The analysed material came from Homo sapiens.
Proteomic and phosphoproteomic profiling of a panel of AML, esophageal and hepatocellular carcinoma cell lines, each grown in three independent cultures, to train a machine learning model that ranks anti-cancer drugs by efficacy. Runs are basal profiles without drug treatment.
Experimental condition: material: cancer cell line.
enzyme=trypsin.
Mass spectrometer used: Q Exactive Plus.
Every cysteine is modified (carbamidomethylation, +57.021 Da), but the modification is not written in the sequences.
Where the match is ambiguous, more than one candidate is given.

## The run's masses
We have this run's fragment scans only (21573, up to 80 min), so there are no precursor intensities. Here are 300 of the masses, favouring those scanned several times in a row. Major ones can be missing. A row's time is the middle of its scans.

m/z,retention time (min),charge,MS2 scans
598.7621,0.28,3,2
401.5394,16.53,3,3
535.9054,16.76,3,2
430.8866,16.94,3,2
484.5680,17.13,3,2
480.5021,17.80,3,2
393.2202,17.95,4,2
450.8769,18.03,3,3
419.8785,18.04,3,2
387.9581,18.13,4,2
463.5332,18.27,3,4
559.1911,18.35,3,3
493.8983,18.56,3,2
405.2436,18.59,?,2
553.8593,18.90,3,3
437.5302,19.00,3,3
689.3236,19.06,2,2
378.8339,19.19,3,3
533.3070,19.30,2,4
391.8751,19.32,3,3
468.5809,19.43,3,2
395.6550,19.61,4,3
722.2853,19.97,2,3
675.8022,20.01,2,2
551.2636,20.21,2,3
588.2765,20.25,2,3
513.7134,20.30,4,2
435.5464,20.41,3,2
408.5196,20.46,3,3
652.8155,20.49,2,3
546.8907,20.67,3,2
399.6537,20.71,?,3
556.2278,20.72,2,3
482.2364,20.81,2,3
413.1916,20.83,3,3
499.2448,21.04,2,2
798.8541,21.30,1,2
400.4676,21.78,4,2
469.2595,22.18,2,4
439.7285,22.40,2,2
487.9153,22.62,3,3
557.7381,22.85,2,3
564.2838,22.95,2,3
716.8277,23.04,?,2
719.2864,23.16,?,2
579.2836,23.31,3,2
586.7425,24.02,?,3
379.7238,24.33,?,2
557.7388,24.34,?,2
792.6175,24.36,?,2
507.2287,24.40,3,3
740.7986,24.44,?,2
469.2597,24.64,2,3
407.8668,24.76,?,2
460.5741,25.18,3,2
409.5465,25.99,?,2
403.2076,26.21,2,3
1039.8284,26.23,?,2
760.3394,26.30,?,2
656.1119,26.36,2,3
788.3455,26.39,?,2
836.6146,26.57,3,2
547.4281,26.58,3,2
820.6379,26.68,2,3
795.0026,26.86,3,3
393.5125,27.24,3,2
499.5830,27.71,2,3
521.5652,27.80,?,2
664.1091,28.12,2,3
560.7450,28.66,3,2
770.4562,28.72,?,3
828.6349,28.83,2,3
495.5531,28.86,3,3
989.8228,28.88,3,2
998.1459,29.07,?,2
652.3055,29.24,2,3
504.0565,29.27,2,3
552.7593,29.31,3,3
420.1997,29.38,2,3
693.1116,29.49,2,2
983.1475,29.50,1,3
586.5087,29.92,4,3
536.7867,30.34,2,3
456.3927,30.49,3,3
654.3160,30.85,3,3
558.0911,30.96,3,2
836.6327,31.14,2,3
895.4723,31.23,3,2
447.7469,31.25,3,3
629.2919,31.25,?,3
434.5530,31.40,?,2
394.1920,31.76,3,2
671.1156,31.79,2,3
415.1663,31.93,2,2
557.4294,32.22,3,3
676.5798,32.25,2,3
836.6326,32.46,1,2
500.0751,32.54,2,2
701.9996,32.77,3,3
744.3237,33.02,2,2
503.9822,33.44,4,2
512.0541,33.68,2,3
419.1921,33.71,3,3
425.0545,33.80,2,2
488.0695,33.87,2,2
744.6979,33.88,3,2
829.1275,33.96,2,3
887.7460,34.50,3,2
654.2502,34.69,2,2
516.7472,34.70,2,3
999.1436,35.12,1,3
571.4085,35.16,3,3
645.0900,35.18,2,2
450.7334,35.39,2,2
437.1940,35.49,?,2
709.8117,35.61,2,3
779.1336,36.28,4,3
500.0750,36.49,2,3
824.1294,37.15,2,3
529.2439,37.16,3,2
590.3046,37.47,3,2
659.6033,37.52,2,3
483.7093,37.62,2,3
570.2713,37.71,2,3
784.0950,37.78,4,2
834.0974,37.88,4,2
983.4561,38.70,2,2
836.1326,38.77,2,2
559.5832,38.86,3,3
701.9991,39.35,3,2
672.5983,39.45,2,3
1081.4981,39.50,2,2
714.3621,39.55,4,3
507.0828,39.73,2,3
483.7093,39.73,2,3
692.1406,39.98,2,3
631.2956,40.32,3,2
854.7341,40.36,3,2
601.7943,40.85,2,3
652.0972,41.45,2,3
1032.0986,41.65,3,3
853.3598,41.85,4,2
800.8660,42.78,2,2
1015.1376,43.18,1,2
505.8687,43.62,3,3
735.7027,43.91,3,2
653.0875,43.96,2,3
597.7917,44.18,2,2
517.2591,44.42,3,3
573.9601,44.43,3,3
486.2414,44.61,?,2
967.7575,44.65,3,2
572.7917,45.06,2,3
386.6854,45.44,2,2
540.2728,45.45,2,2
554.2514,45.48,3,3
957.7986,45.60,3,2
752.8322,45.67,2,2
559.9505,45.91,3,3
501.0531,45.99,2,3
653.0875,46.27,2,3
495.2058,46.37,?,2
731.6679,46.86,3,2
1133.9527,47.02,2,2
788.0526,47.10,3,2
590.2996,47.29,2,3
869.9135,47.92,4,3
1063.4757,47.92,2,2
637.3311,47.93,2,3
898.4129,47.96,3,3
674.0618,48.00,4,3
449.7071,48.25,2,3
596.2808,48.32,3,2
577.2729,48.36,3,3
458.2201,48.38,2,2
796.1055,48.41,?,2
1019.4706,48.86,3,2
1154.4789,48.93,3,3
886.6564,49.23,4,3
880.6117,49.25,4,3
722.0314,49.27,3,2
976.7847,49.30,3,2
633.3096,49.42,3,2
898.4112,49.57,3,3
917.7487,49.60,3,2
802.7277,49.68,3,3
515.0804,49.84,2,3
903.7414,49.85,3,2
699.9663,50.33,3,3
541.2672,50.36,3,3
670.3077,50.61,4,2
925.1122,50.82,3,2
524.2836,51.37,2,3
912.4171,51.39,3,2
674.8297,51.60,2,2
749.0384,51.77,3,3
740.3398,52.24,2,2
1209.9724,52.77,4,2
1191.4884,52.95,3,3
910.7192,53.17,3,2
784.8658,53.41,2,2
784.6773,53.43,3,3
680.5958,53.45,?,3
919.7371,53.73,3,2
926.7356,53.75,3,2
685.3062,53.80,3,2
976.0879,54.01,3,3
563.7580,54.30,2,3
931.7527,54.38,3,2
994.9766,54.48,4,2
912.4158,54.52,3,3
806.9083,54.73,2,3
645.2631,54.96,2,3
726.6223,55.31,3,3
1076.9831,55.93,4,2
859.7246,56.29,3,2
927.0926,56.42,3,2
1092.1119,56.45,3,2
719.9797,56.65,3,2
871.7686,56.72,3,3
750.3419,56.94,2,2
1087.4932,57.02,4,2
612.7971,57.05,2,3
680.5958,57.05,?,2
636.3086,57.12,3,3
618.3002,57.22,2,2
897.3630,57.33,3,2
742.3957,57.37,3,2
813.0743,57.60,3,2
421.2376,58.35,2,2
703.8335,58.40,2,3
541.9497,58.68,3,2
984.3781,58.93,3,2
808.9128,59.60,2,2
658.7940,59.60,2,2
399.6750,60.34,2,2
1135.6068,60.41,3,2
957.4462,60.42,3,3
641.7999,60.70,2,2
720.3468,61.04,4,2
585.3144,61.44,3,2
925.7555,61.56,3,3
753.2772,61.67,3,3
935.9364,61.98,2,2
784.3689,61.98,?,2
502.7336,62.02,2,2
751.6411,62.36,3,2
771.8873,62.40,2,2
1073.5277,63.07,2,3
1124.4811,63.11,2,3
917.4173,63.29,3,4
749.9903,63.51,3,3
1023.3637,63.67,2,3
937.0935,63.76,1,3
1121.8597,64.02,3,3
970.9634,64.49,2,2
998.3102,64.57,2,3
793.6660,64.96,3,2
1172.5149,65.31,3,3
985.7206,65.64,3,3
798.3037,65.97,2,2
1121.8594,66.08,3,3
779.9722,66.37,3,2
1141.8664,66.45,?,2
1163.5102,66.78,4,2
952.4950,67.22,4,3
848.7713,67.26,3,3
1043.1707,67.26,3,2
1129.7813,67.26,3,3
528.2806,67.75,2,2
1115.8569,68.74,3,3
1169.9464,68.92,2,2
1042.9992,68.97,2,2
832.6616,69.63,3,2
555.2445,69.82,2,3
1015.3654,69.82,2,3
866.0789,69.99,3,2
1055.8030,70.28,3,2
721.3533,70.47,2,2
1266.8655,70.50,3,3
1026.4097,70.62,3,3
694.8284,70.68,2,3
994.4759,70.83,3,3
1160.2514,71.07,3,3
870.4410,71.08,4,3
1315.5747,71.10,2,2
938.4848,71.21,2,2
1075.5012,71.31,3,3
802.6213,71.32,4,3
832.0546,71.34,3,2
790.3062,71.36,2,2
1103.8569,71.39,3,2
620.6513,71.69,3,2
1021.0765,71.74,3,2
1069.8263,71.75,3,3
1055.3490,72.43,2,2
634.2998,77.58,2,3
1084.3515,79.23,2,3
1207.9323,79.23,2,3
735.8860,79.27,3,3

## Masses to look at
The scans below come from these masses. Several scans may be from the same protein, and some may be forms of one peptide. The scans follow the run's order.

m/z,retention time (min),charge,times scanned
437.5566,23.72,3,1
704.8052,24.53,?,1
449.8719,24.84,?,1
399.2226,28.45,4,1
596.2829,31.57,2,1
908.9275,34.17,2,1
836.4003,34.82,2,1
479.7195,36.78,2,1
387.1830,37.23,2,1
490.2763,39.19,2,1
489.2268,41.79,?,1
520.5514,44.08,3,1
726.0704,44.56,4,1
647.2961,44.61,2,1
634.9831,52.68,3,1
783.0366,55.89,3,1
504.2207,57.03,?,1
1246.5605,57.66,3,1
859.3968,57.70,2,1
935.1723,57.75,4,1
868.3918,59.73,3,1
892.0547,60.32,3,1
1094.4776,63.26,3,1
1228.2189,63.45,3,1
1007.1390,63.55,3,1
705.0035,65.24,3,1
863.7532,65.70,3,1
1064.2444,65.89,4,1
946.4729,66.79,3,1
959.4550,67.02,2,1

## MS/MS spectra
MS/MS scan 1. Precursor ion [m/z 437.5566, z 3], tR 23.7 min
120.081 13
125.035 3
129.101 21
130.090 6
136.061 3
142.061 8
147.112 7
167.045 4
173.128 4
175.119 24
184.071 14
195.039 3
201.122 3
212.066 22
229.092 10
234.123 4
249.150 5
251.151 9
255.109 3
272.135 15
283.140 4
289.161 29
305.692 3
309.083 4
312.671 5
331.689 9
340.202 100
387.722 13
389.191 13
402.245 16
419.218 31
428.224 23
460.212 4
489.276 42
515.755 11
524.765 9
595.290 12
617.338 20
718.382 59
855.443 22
Peptide candidates: {"NNNLHTQSLNR": "very strong"}
From: Dual E2 ubiquitin-conjugating enzyme/E3 ubiquitin-protein ligase BIRC6 (BIRC6, Q9NR09)
Fragment matches:
ion	m/z
y1	175.119
y2	289.161
y3	402.245
y4	489.276
y5	617.338
y6	718.382
y7	855.443
y7(2+)	428.224
b2	229.092
y2-NH3	272.135
y7-H2O(2+)	419.218
b2-NH3	212.066
internal SL-CO	173.128
internal SL	201.122
internal LH	251.151

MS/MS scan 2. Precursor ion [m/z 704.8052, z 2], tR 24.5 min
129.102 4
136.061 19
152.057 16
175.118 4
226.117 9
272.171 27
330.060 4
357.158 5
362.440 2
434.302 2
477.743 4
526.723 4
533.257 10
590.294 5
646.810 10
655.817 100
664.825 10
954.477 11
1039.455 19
Peptide candidates: {"MPQPSSGRES[Phospho]PR": "moderate", "MPQPS[Phospho]SGRESPR": "very weak", "MPQPSS[Phospho]GRESPR": "very weak"}
From: Isoform 2 of NADH dehydrogenase [ubiquinone] flavoprotein 3, mitochondrial (NDUFV3, P56181-2) (or a close relative)
Fragment matches for the leading candidate:
ion	m/z
y1	175.118
y2	272.171
y9(2+)	526.723
b3	357.158
y9-H3PO4	954.477
y9-H3PO4(2+)	477.743
y11-H3PO4(2+)	590.294
b10-H3PO4	1039.455
parent-H3PO4(2+)	655.817
internal PQ	226.117

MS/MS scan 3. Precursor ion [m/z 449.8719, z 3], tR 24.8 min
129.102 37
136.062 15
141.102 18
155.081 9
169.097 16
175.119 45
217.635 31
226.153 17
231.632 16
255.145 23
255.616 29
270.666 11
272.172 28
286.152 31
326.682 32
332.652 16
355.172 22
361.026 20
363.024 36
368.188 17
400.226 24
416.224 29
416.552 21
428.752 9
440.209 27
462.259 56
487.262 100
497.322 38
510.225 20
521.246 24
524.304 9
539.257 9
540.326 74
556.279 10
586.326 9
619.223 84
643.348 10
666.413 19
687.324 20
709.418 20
Peptide candidates: {"HRM[Oxidation]S[Phospho]PGVAGSPR": "very strong"}
From: Nuclear receptor coactivator 2 (NCOA2, Q15596)
Fragment matches:
ion	m/z
y1	175.119
y2	272.172
y4	416.224
y5	487.262
y6	586.326
y7	643.348
y2-NH3	255.145
b4-H3PO4	510.225
b4-H3PO4(2+)	255.616
b6-H3PO4(2+)	332.652

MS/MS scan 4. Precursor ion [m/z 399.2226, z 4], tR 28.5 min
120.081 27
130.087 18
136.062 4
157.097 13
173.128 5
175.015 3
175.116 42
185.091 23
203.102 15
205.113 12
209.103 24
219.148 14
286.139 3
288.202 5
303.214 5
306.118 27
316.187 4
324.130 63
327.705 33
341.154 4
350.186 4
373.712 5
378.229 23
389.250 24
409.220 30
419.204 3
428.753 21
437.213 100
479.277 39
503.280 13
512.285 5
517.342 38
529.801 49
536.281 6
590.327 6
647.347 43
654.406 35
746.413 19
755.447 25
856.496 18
Peptide candidates: {"HADIVTTTTHKTLR": "very strong"}
From: Serine hydroxymethyltransferase, mitochondrial (SHMT2, P34897)
Fragment matches:
ion	m/z
y1	175.116
y2	288.202
y3	389.250
y4	517.342
y5	654.406
y5(2+)	327.705
y6	755.447
y6(2+)	378.229
y7	856.496
y7(2+)	428.753
y8(2+)	479.277
y9(2+)	529.801
b2	209.103
b3	324.130
b4	437.213
b5	536.281
b3-H2O	306.118
b4-H2O	419.204
a4	409.220
internal TT-H2O	185.091
internal TT	203.102

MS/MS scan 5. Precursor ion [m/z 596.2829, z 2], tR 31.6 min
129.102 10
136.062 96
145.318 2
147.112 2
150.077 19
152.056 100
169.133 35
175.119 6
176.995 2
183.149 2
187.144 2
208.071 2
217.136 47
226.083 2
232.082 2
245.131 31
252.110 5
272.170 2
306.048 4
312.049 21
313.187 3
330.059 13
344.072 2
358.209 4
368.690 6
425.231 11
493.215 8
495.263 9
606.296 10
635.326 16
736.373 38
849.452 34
Peptide candidates: {"IMITAS[Phospho]HNPK": "strong", "IMIT[Phospho]ASHNPK": "very weak"}
From: Phosphopentomutase (PGM2, Q96G03)
Fragment matches for the leading candidate:
ion	m/z
y1	147.112
y4	495.263
b2	245.131
b3	358.209
y1-H2O	129.102
y6-H3PO4	635.326
y8-H3PO4	849.452
y8-H3PO4(2+)	425.231
b7-H3PO4	736.373
b7-H3PO4(2+)	368.690
a2	217.136

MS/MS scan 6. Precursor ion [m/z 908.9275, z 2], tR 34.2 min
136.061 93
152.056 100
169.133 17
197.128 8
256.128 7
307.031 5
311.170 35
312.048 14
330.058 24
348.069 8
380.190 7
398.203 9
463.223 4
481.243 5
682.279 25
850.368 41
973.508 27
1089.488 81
Peptide candidates: {"SAPVNSTAPAAPAPSSS[Phospho]PK": "very weak", "SAPVNSTAPAAPAPSS[Phospho]SPK": "very weak", "SAPVNSTAPAAPAPS[Phospho]SSPK": "very weak"}
From: Zinc finger protein 592 (ZNF592, Q92610), if the peptide is right
Fragment matches for the leading candidate:
ion	m/z
y6	682.279
y8	850.368
y11	1089.488
b3	256.128
internal PVN	311.170
internal PVNS	398.203

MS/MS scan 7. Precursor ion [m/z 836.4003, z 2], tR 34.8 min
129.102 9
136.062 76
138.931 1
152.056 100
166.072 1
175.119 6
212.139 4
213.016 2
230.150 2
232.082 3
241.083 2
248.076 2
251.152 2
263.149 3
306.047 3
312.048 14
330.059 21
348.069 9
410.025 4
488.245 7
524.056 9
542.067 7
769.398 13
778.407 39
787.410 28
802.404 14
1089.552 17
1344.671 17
Peptide candidates: {"KTSS[Phospho]VSSISQVSPER": "weak", "KTS[Phospho]SVSSISQVSPER": "weak"}
From: Phosphatidylinositol 4-kinase alpha (PI4KA, P42356)
Fragment matches for the leading candidate:
ion	m/z
y1	175.119
y4	488.245
y7	802.404
y10	1089.552
b2	230.150
y13-H3PO4	1344.671
b2-H2O	212.139
parent-H3PO4(2+)	787.410

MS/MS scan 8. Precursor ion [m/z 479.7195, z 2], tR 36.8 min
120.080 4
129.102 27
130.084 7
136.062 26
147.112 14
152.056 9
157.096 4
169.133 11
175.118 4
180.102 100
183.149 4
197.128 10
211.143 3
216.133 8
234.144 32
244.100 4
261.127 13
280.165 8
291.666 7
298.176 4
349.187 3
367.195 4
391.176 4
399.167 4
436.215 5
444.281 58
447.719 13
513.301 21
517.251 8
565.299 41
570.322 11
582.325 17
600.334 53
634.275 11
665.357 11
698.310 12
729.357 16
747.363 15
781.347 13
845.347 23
Peptide candidates: {"IM[Oxidation]SS[Phospho]PLSK": "strong"}
From: Ribosomal protein uL24-like (RPL26L1, Q9UNX3) (or a close relative)
Fragment matches:
ion	m/z
y1	147.112
y2	234.144
y4	444.281
y6	698.310
y7	845.347
b2	261.127
y1-H2O	129.102
y1-NH3	130.084
y2-H2O	216.133
y5-H3PO4	513.301
y6-H3PO4	600.334
y7-H3PO4	747.363
y7-CH4SO	781.347
b2-CH4SO	197.128
parent-CH4SO(2+)	447.719
internal PLS-H2O	280.165
internal PLS	298.176

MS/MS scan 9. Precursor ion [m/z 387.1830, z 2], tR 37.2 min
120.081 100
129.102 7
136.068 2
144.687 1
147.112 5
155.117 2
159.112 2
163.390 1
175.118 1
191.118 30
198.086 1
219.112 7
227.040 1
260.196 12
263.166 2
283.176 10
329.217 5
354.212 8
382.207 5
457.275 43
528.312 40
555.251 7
Peptide candidates: {"FAGAS[Phospho]IK": "very strong"}
From: Insulin-like growth factor 2 mRNA-binding protein 2 (IGF2BP2, Q9Y6M1) (or a close relative)
Fragment matches:
ion	m/z
y1	147.112
y2	260.196
y5	555.251
b2	219.112
y1-H2O	129.102
y3-H3PO4	329.217
y5-H3PO4	457.275
y6-H3PO4	528.312
a2	191.118
F immonium	120.081

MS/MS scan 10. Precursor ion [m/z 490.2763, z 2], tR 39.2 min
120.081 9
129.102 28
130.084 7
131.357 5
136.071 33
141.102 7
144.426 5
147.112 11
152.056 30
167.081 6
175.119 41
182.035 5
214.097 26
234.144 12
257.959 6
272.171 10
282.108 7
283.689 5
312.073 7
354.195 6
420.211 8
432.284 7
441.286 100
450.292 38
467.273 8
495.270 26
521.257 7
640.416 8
Peptide candidates: unassigned

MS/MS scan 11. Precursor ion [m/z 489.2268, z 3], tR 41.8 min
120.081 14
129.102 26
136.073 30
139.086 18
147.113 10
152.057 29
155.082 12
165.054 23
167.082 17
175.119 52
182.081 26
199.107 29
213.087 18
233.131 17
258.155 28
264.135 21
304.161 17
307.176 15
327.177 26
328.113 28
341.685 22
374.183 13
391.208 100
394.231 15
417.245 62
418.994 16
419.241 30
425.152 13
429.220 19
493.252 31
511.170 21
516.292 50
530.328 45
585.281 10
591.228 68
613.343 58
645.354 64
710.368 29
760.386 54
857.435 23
Peptide candidates: {"TRS[Phospho]PSPDDILER": "strong"}
From: Serine/threonine-protein kinase PRP4 homolog (PRP4K, Q13523)
Fragment matches:
ion	m/z
y1	175.119
y2	304.161
y3	417.245
y4	530.328
y5	645.354
y6	760.386
y7	857.435
y7(2+)	429.220
b2	258.155
b3	425.152
b3-H3PO4	327.177
b5-H2O	591.228
internal PDD	328.113

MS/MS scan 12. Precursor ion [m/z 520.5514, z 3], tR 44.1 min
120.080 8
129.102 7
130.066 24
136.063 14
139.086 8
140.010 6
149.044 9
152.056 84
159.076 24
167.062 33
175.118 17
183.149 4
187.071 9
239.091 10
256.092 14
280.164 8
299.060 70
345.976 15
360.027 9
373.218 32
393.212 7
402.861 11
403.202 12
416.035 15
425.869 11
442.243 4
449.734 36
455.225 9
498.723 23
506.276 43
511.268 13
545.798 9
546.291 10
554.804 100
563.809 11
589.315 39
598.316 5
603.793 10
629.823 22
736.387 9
Peptide candidates: {"DAS[Phospho]PINRWS[Phospho]PTR": "very strong"}
From: Serine/threonine-protein kinase PRP4 homolog (PRP4K, Q13523)
Fragment matches:
ion	m/z
y1	175.118
y3	373.218
y7(2+)	498.723
y9(2+)	603.793
y9(3+)	402.861
b2	187.071
y4-H3PO4	442.243
y7-H3PO4(2+)	449.734
y8-H3PO4(2+)	506.276
y9-H3PO4(2+)	554.804
b3-H3PO4	256.092
a2	159.076

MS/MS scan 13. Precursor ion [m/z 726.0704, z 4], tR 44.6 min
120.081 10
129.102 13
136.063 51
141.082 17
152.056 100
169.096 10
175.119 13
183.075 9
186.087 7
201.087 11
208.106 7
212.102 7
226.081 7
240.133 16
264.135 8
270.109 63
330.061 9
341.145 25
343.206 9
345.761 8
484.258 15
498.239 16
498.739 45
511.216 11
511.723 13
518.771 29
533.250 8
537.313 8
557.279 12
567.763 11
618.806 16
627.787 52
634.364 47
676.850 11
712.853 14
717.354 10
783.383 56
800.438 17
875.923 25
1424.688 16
Peptide candidates: {"[Acetyl]-SAS[Phospho]APAAEGEGTPTQPASEKEPEMPGPR": "weak", "[Acetyl]-SASAPAAEGEGT[Phospho]PTQPASEKEPEMPGPR": "very weak", "[Acetyl]-S[Phospho]ASAPAAEGEGTPTQPASEKEPEMPGPR": "very weak"}
From: Protein DEK (DEK, P35659)
Fragment matches for the leading candidate:
ion	m/z
y1	175.119
y5	557.279
y7	783.383
y13	1424.688
y13(2+)	712.853
y16(2+)	875.923
b2	201.087
b2-H2O	183.075
b3-H3PO4	270.109
b4-H3PO4	341.145
internal APA	240.133

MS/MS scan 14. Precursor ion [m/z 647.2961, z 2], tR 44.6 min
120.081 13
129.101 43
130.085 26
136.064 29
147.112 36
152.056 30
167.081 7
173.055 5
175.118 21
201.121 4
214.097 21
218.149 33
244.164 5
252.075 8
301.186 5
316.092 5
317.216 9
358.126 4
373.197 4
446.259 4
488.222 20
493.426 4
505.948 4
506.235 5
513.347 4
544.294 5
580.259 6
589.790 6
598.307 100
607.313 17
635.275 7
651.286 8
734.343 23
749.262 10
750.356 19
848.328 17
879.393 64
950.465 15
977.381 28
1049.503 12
Peptide candidates: {"RFS[Phospho]DYVEVAK": "very strong"}
From: Phosphatase and actin regulator 3 (PHACTR3, Q96KR7)
Fragment matches:
ion	m/z
y1	147.112
y2	218.149
y3	317.216
y4	446.259
b5	749.262
b6	848.328
b7	977.381
y1-H2O	129.101
y1-NH3	130.085
y2-NH3	201.121
b3-H3PO4	373.197
b4-H3PO4	488.222
b5-H3PO4	651.286
b6-H3PO4	750.356
b7-H3PO4	879.393
b9-H3PO4	1049.503
parent-H3PO4(2+)	598.307
F immonium	120.081

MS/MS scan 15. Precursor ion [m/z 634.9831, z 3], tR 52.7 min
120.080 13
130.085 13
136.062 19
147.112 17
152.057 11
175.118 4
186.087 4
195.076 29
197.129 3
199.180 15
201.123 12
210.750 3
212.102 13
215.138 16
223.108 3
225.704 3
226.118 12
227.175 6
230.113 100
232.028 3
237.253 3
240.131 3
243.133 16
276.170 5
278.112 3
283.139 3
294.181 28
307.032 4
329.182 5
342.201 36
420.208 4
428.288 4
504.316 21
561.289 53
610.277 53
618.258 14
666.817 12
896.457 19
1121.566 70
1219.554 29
Peptide candidates: {"TQVEILPQGHES[Phospho]PIFK": "very strong"}
From: Macrophage-capping protein (CAPG, P40121)
Fragment matches:
ion	m/z
y1	147.112
y2	294.181
y4	504.316
y10	1219.554
y10(2+)	610.277
y11(2+)	666.817
b2	230.113
b3	329.182
y1-NH3	130.085
y2-H2O	276.170
y8-H3PO4	896.457
y10-H3PO4	1121.566
y10-H3PO4(2+)	561.289
b2-H2O	212.102
internal QG	186.087
internal IL-CO	199.180
internal EI-CO	215.138
internal PQ	226.118
internal IL	227.175
internal EI	243.133
internal PQG	283.139
internal VEI	342.201
F immonium	120.080

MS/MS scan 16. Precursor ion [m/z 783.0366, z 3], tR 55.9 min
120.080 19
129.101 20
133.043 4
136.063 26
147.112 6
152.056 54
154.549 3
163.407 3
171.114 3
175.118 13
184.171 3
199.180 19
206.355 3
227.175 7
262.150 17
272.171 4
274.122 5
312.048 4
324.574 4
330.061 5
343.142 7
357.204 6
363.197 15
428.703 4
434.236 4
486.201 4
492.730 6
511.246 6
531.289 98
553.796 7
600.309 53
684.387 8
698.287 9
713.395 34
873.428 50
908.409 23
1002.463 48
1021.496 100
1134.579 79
Peptide candidates: {"IIGVHQEDELLECLS[Phospho]PATSR": "very strong"}
From: Ubiquitin carboxyl-terminal hydrolase 7 (USP7, Q93009)
Fragment matches:
ion	m/z
y1	175.118
y2	262.150
y3	363.197
y4	434.236
y5	531.289
y6	698.287
y8(2+)	486.201
b2	227.175
b9	1021.496
b9(2+)	511.246
b10	1134.579
y6-H3PO4	600.309
y7-H3PO4	713.395
y7-H3PO4(2+)	357.204
y8-H3PO4	873.428
y9-H3PO4	1002.463
a2	199.180
internal IG	171.114
internal CL	274.122
C(cam) immonium	133.043

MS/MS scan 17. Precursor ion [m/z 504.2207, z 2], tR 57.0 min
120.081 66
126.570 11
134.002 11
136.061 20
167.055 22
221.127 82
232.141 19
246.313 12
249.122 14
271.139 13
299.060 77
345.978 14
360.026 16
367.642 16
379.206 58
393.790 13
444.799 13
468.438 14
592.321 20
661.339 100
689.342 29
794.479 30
Peptide candidates: {"TFS[Phospho]NVFGR": "very strong"}
From: Lysine-specific demethylase 3B (KDM3B, Q7LBC6)
Fragment matches:
ion	m/z
y2	232.141
y3	379.206
y5	592.321
b2	249.122
y6-H3PO4	661.339
a2	221.127
F immonium	120.081

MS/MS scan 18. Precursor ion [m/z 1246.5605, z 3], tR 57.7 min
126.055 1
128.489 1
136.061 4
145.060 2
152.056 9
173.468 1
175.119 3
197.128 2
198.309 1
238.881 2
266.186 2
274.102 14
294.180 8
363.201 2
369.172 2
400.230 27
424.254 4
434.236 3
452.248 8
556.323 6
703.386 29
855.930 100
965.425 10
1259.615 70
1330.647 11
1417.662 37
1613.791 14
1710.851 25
Peptide candidates: {"SGEIPSEQHPGASAS[Phospho]PPCASPPVSAPASWDFGVPQR": "moderate", "SGEIPSEQHPGASASPPCAS[Phospho]PPVSAPASWDFGVPQR": "very weak", "SGEIPSEQHPGAS[Phospho]ASPPCASPPVSAPASWDFGVPQR": "very weak"}
From: Homeobox protein DLX-2 (DLX2, Q07687)
Fragment matches for the leading candidate:
ion	m/z
y1	175.119
y3	400.230
y5	556.323
y6	703.386
y11	1259.615
y12	1330.647
y13	1417.662
y15	1613.791
y16	1710.851
y16(2+)	855.930
b2	145.060
b3	274.102
b9	965.425
b4-H2O	369.172
internal PV	197.128
internal PPV	294.180
internal PPVSA	452.248

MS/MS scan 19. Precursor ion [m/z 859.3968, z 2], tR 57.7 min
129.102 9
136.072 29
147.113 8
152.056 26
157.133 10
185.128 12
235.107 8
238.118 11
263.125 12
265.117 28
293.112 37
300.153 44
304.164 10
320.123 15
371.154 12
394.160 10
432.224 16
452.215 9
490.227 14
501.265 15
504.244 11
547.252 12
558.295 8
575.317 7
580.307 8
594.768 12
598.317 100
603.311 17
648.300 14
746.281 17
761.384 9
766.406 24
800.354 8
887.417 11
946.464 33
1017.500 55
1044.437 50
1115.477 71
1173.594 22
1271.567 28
Peptide candidates: {"LADFGVAGQLTDT[Phospho]MAK": "very strong"}
From: Serine/threonine-protein kinase 4 (STK4, Q13043) (or a close relative)
Fragment matches:
ion	m/z
y1	147.113
y6	746.281
y9	1044.437
y10	1115.477
y12	1271.567
b2	185.128
b3	300.153
b5	504.244
b6	603.311
y1-H2O	129.102
y4-H3PO4	432.224
y5-H3PO4	547.252
y6-H3PO4	648.300
y7-H3PO4	761.384
y9-H3PO4	946.464
y10-H3PO4	1017.500
y12-H3PO4	1173.594
a2	157.133
a6	575.317
internal FGV	304.164
internal DFG	320.123

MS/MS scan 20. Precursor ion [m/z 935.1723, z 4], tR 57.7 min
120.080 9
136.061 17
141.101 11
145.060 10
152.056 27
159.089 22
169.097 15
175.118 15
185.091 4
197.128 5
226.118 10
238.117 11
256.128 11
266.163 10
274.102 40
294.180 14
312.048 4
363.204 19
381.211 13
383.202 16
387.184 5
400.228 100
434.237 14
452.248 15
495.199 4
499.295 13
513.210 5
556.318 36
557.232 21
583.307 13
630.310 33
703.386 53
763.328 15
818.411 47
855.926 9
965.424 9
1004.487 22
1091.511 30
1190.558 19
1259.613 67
Peptide candidates: {"SGEIPSEQHPGASAS[Phospho]PPCASPPVSAPASWDFGVPQR": "weak", "SGEIPSEQHPGASASPPCAS[Phospho]PPVSAPASWDFGVPQR": "very weak", "SGEIPSEQHPGAS[Phospho]ASPPCASPPVSAPASWDFGVPQR": "very weak"}
From: Homeobox protein DLX-2 (DLX2, Q07687)
Fragment matches for the leading candidate:
ion	m/z
y1	175.118
y3	400.228
y4	499.295
y5	556.318
y6	703.386
y7	818.411
y8	1004.487
y9	1091.511
y11	1259.613
y11(2+)	630.310
y16(2+)	855.926
b2	145.060
b3	274.102
b4	387.184
b9	965.424
y3-NH3	383.202
internal AP-CO	141.101
internal AP	169.097
internal PS	185.091
internal PV	197.128
internal PQ	226.118
internal ASP-H2O	238.117
internal ASP	256.128
internal PPV	294.180
internal SPPV	381.211
internal PPVSA	452.248
internal PPCAS	513.210
internal PASWD	557.232
F immonium	120.080
W immonium	159.089

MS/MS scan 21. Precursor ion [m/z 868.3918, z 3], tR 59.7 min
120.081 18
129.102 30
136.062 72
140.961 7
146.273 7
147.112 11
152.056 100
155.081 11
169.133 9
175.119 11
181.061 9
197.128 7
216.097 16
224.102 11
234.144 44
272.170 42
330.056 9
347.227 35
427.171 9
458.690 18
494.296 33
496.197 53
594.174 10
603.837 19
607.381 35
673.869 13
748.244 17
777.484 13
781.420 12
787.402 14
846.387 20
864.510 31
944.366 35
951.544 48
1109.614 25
Peptide candidates: {"SMAHS[Phospho]PGPVSQAS[Phospho]PGTSSAVLFLSK": "strong"}
From: [F-actin]-monooxygenase MICAL1 (MICAL1, Q8TDZ2)
Fragment matches:
ion	m/z
y1	147.112
y2	234.144
y3	347.227
y4	494.296
y5	607.381
y7	777.484
y8	864.510
y9	951.544
y11	1109.614
y12(2+)	603.837
b4	427.171
b5	594.174
b7	748.244
b9	944.366
y1-H2O	129.102
y14-H3PO4(2+)	673.869
b5-H3PO4	496.197
b9-H3PO4	846.387
internal PG	155.081
internal PV-CO	169.133
internal PV	197.128
internal SQ	216.097
F immonium	120.081

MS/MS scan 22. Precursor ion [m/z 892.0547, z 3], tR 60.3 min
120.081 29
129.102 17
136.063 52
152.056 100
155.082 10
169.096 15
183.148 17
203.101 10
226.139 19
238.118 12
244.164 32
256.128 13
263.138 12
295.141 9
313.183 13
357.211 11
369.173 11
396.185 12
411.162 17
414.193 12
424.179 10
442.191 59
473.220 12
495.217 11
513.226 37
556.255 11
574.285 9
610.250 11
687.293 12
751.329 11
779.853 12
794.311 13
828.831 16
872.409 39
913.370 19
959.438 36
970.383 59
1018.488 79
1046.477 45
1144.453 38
Peptide candidates: {"MGPICQLAFPGTGEASSGSTDAQS[Phospho]PK": "strong"}
From: Docking protein 3 (DOK3, Q7L591)
Fragment matches:
ion	m/z
y2	244.164
y3	411.162
y5	610.250
y8	913.370
y9	970.383
y11	1144.453
y17(2+)	828.831
b6	687.293
b9	1018.488
y1-H2O	129.102
y3-H3PO4	313.183
y9-H3PO4	872.409
y10-H3PO4	959.438
y11-H3PO4	1046.477
y17-H3PO4(2+)	779.853
internal GP	155.082
internal PGT-H2O	238.118
internal PGT	256.128
internal PGTGE	442.191
internal PGTGEA	513.226
F immonium	120.081

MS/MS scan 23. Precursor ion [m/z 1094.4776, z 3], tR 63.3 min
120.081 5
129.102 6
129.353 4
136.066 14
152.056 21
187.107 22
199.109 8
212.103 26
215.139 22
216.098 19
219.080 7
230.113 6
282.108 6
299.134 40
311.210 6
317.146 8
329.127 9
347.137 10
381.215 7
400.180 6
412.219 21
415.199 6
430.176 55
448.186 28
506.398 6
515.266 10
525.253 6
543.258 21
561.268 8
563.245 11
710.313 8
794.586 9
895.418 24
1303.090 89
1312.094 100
Peptide candidates: {"MSQTLPTSNYFTTVSESLADDSS[Phospho]SRDSFK": "very weak", "MSQTLPTSNYFTTVSESLADDSSS[Phospho]RDSFK": "very weak", "MSQTLPTSNYFTTVSESLADDS[Phospho]SSRDSFK": "very weak", "MSQTLPTSNYFTTVSESLADDSSSRDS[Phospho]FK": "very weak"}
From: Lysine-specific demethylase 3B (KDM3B, Q7LBC6)
Fragment matches for the leading candidate:
ion	m/z
y3	381.215
b2	219.080
b3	347.137
b4	448.186
b5	561.268
y1-H2O	129.102
y8-H3PO4	895.418
y10-H3PO4(2+)	563.245
y24-H3PO4(2+)	1312.094
b3-H2O	329.127
b4-H2O	430.176
b5-H2O	543.258
internal VS	187.107
internal PT	199.109
internal QT-H2O	212.103
internal TL	215.139
internal SQ	216.098
internal QT	230.113
internal SQT-H2O	299.134
internal SQT	317.146
internal PTSN	400.180
internal PTSNYF	710.313
F immonium	120.081

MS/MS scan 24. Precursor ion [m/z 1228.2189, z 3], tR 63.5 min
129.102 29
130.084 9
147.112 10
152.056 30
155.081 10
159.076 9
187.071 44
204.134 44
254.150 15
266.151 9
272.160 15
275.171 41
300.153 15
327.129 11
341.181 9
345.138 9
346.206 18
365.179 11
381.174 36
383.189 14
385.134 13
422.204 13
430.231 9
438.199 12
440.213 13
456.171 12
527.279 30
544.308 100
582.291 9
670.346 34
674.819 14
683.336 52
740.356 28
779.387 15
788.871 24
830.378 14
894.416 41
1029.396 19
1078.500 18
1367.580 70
Peptide candidates: {"EGITGPPADSSKPIGPDDAIDALSSDFTCGS[Phospho]PTAAGK": "strong"}
From: Calpastatin (CAST, P20810)
Fragment matches:
ion	m/z
y1	147.112
y2	204.134
y3	275.171
y4	346.206
y6	544.308
y10	1029.396
b2	187.071
b3	300.153
y1-H2O	129.102
y1-NH3	130.084
y5-NH3	430.231
y6-NH3	527.279
y8-H3PO4	670.346
y9-H3PO4	830.378
y9-NH3(2+)	456.171
y11-H3PO4	1078.500
y14-H3PO4	1367.580
b4-H2O	383.189
b5-H2O	440.213
b19-H2O(2+)	894.416
a2	159.076
a3	272.160
internal GP	155.081
internal PPA	266.151
internal PTAA	341.181
internal PPAD	381.174
internal GPDD	385.134

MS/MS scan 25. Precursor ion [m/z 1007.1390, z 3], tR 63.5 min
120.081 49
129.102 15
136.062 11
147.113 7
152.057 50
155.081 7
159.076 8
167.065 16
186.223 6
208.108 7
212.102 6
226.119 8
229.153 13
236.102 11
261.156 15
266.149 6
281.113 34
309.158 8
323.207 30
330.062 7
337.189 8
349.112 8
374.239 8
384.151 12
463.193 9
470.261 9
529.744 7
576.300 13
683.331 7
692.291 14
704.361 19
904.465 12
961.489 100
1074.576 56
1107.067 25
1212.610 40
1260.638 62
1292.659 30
Peptide candidates: {"TGSSS[Phospho]PPGGPPKPGSQLDSMLGSLQSDLNK": "weak", "TGS[Phospho]SSPPGGPPKPGSQLDSMLGSLQSDLNK": "very weak", "TGSS[Phospho]SPPGGPPKPGSQLDSMLGSLQSDLNK": "very weak"}
From: Paxillin (PXN, P49023)
Fragment matches for the leading candidate:
ion	m/z
y1	147.113
y2	261.156
y3	374.239
y5	576.300
y6	704.361
y8	904.465
y9	961.489
y10	1074.576
y12	1292.659
y25(2+)	1260.638
b2	159.076
y1-H2O	129.102
internal PG	155.081
internal PGG	212.102
internal PPGG	309.158
internal PPK	323.207

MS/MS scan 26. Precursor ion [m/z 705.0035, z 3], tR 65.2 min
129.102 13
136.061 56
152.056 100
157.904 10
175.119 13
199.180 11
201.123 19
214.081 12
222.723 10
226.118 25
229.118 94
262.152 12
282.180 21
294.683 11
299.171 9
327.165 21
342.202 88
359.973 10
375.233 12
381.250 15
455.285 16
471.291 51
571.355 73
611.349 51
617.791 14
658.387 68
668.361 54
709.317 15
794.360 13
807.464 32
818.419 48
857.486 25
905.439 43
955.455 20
Peptide candidates: {"SGS[Phospho]IVELIAGGGSSCSPVLSR": "weak", "S[Phospho]GSIVELIAGGGSSCSPVLSR": "very weak"}
From: Huntingtin (HTT, P42858)
Fragment matches for the leading candidate:
ion	m/z
y1	175.119
y2	262.152
y3	375.233
y5	571.355
y6	658.387
y7	818.419
y8	905.439
y13(2+)	617.791
b3-H3PO4	214.081
b4-H3PO4	327.165
b7-H3PO4	668.361
internal IAGG	299.171
internal IVE	342.202
internal IVEL	455.285

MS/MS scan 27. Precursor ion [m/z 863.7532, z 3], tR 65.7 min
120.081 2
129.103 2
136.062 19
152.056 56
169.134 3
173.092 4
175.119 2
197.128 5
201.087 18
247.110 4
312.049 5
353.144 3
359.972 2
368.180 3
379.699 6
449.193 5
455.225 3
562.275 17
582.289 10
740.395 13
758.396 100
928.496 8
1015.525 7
Peptide candidates: {"AELPPPYTAIAS[Phospho]PDASGIPVINCR": "moderate", "AELPPPY[Phospho]TAIASPDASGIPVINCR": "very weak", "AELPPPYT[Phospho]AIASPDASGIPVINCR": "very weak"}
From: Type 2 phosphatidylinositol 4,5-bisphosphate 4-phosphatase (PIP4P2, Q8N4L2)
Fragment matches for the leading candidate:
ion	m/z
y1	175.119
y3	449.193
y4	562.275
y6	758.396
y6(2+)	379.699
y8	928.496
y9	1015.525
b2	201.087
a2	173.092
internal PV-CO	169.134
internal PV	197.128
internal PPPY	455.225

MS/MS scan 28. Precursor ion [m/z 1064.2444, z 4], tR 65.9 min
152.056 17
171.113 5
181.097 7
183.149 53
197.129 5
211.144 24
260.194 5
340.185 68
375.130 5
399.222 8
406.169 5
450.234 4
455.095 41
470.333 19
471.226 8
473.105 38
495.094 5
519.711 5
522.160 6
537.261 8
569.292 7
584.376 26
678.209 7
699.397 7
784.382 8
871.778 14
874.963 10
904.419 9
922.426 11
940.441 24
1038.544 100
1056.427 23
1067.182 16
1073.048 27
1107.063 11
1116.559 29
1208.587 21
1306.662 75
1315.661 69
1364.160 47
Peptide candidates: {"SSS[Phospho]PTSSLTQPIEMPTLSSS[Phospho]PTEERPTVGPGQQDNPLLK": "weak", "SS[Phospho]SPTSSLTQPIEMPTLSSS[Phospho]PTEERPTVGPGQQDNPLLK": "very weak", "S[Phospho]SSPTSSLTQPIEMPTLSSS[Phospho]PTEERPTVGPGQQDNPLLK": "very weak", "SSSPTSS[Phospho]LTQPIEMPTLSSS[Phospho]PTEERPTVGPGQQDNPLLK": "very weak"}
From: Lysine-specific demethylase 3B (KDM3B, Q7LBC6), if the peptide is right
Fragment matches for the leading candidate:
ion	m/z
y2	260.194
y4	470.333
y5	584.376
y6	699.397
y16(2+)	874.963
y19(2+)	1038.544
b10	1056.427
y20-H3PO4(2+)	1073.048
y21-H3PO4(2+)	1116.559
y25-H3PO4(2+)	1315.661
b5-H2O	522.160
internal PIE	340.185
internal PTLS	399.222
internal PIEM	471.226

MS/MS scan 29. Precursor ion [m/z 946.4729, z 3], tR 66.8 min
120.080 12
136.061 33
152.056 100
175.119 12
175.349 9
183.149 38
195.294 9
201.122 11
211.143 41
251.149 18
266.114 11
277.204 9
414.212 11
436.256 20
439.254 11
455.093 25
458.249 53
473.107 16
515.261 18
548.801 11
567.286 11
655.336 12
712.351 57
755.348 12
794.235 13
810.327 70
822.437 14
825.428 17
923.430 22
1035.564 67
Peptide candidates: {"LHYTPPLQSPIIDNDPLLGQS[Phospho]PWR": "strong"}
From: Protein lin-9 homolog (LIN9, Q5TKA1)
Fragment matches:
ion	m/z
y1	175.119
y3	458.249
y6	810.327
y9(2+)	567.286
b2	251.149
b3	414.212
b4	515.261
b7	822.437
y5-H3PO4	655.336
y6-H3PO4	712.351
y7-H3PO4	825.428
y9-H3PO4	1035.564
internal PL-CO	183.149
internal PL	211.143
internal PPLQ	436.256
internal PIID	439.254

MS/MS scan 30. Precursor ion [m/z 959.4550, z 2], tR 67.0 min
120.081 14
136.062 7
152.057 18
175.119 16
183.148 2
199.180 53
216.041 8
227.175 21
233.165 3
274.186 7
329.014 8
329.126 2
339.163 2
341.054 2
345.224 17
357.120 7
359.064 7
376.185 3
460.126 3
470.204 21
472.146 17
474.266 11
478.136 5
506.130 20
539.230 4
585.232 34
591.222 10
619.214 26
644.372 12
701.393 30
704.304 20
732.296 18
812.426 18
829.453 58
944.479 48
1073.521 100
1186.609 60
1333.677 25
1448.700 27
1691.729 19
Peptide candidates: {"LIY[Phospho]DFIEDQGGLEAVR": "very strong"}
From: Actin nucleation-promoting factor WAS (WAS, P42768)
Fragment matches:
ion	m/z
y1	175.119
y2	274.186
y3	345.224
y4	474.266
y6	644.372
y7	701.393
y8	829.453
y9	944.479
y10	1073.521
y11	1186.609
y12	1333.677
y13	1448.700
y14	1691.729
b2	227.175
b3	470.204
b4	585.232
b5	732.296
y8-NH3	812.426
a2	199.180
a5	704.304
internal IY[Phospho]-CO	329.126
internal IY[Phospho]	357.120
internal Y[Phospho]D	359.064
internal DFI	376.185
internal IY[Phospho]D	472.146
internal Y[Phospho]DF	506.130
internal IY[Phospho]DF	619.214
F immonium	120.081
Y(ph) immonium	216.041

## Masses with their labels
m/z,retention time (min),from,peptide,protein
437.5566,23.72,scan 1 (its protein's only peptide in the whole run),NNNLHTQSLNR,BIRC6 (rests on one peptide)
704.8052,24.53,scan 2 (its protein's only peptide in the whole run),MPQPSSGRES[Phospho]PR (site uncertain),NDUFV3 (or a close relative) (rests on one peptide)
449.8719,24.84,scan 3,HRM[Oxidation]S[Phospho]PGVAGSPR,NCOA2
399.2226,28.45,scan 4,HADIVTTTTHKTLR,SHMT2
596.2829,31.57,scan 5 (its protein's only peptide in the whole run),IMITAS[Phospho]HNPK (site uncertain),PGM2 (rests on one peptide)
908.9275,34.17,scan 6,SAPVNSTAPAAPAPSSS[Phospho]PK (only a guess),"ZNF592, if the peptide is right"
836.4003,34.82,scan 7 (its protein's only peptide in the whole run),KTSS[Phospho]VSSISQVSPER (site uncertain),PI4KA (rests on one peptide)
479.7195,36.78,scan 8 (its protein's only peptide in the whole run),IM[Oxidation]SS[Phospho]PLSK,RPL26L1 (or a close relative) (rests on one peptide)
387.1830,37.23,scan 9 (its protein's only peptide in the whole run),FAGAS[Phospho]IK,IGF2BP2 (or a close relative) (rests on one peptide)
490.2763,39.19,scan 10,unlabelled,-
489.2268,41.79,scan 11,TRS[Phospho]PSPDDILER,PRP4K
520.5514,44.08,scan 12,DAS[Phospho]PINRWS[Phospho]PTR,PRP4K
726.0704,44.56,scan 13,[Acetyl]-SAS[Phospho]APAAEGEGTPTQPASEKEPEMPGPR (site uncertain),DEK
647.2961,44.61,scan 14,RFS[Phospho]DYVEVAK,PHACTR3
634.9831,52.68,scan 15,TQVEILPQGHES[Phospho]PIFK,CAPG
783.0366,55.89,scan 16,IIGVHQEDELLECLS[Phospho]PATSR,USP7
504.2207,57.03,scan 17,TFS[Phospho]NVFGR,KDM3B
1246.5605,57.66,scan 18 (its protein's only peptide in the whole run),SGEIPSEQHPGASAS[Phospho]PPCASPPVSAPASWDFGVPQR (site uncertain),DLX2 (rests on one peptide)
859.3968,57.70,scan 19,LADFGVAGQLTDT[Phospho]MAK,STK4 (or a close relative)
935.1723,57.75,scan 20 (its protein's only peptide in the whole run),SGEIPSEQHPGASAS[Phospho]PPCASPPVSAPASWDFGVPQR (site uncertain),DLX2 (rests on one peptide)
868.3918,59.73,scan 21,SMAHS[Phospho]PGPVSQAS[Phospho]PGTSSAVLFLSK,MICAL1
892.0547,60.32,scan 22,MGPICQLAFPGTGEASSGSTDAQS[Phospho]PK,DOK3
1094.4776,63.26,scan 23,MSQTLPTSNYFTTVSESLADDSS[Phospho]SRDSFK (site uncertain),KDM3B
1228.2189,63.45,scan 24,EGITGPPADSSKPIGPDDAIDALSSDFTCGS[Phospho]PTAAGK,CAST
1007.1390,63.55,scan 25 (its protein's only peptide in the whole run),TGSSS[Phospho]PPGGPPKPGSQLDSMLGSLQSDLNK (site uncertain),PXN (rests on one peptide)
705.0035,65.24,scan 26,SGS[Phospho]IVELIAGGGSSCSPVLSR (site uncertain),HTT
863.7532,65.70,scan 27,AELPPPYTAIAS[Phospho]PDASGIPVINCR (site uncertain),PIP4P2
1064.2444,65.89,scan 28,SSS[Phospho]PTSSLTQPIEMPTLSSS[Phospho]PTEERPTVGPGQQDNPLLK (only a guess),"KDM3B, if the peptide is right"
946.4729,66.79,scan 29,LHYTPPLQSPIIDNDPLLGQS[Phospho]PWR,LIN9
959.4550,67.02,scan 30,LIY[Phospho]DFIEDQGGLEAVR,WAS

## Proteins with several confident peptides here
- Scans 11 and 12: 2 peptides of Serine/threonine-protein kinase PRP4 homolog (PRP4K, Q13523). These scans cover residues 429-440 and 576-587 of its 1007 residues.
- Scans 17 and 23: 2 peptides of Lysine-specific demethylase 3B (KDM3B, Q7LBC6). These scans cover residues 530-558 and 764-771 of its 1761 residues. Scan 28 may belong here too.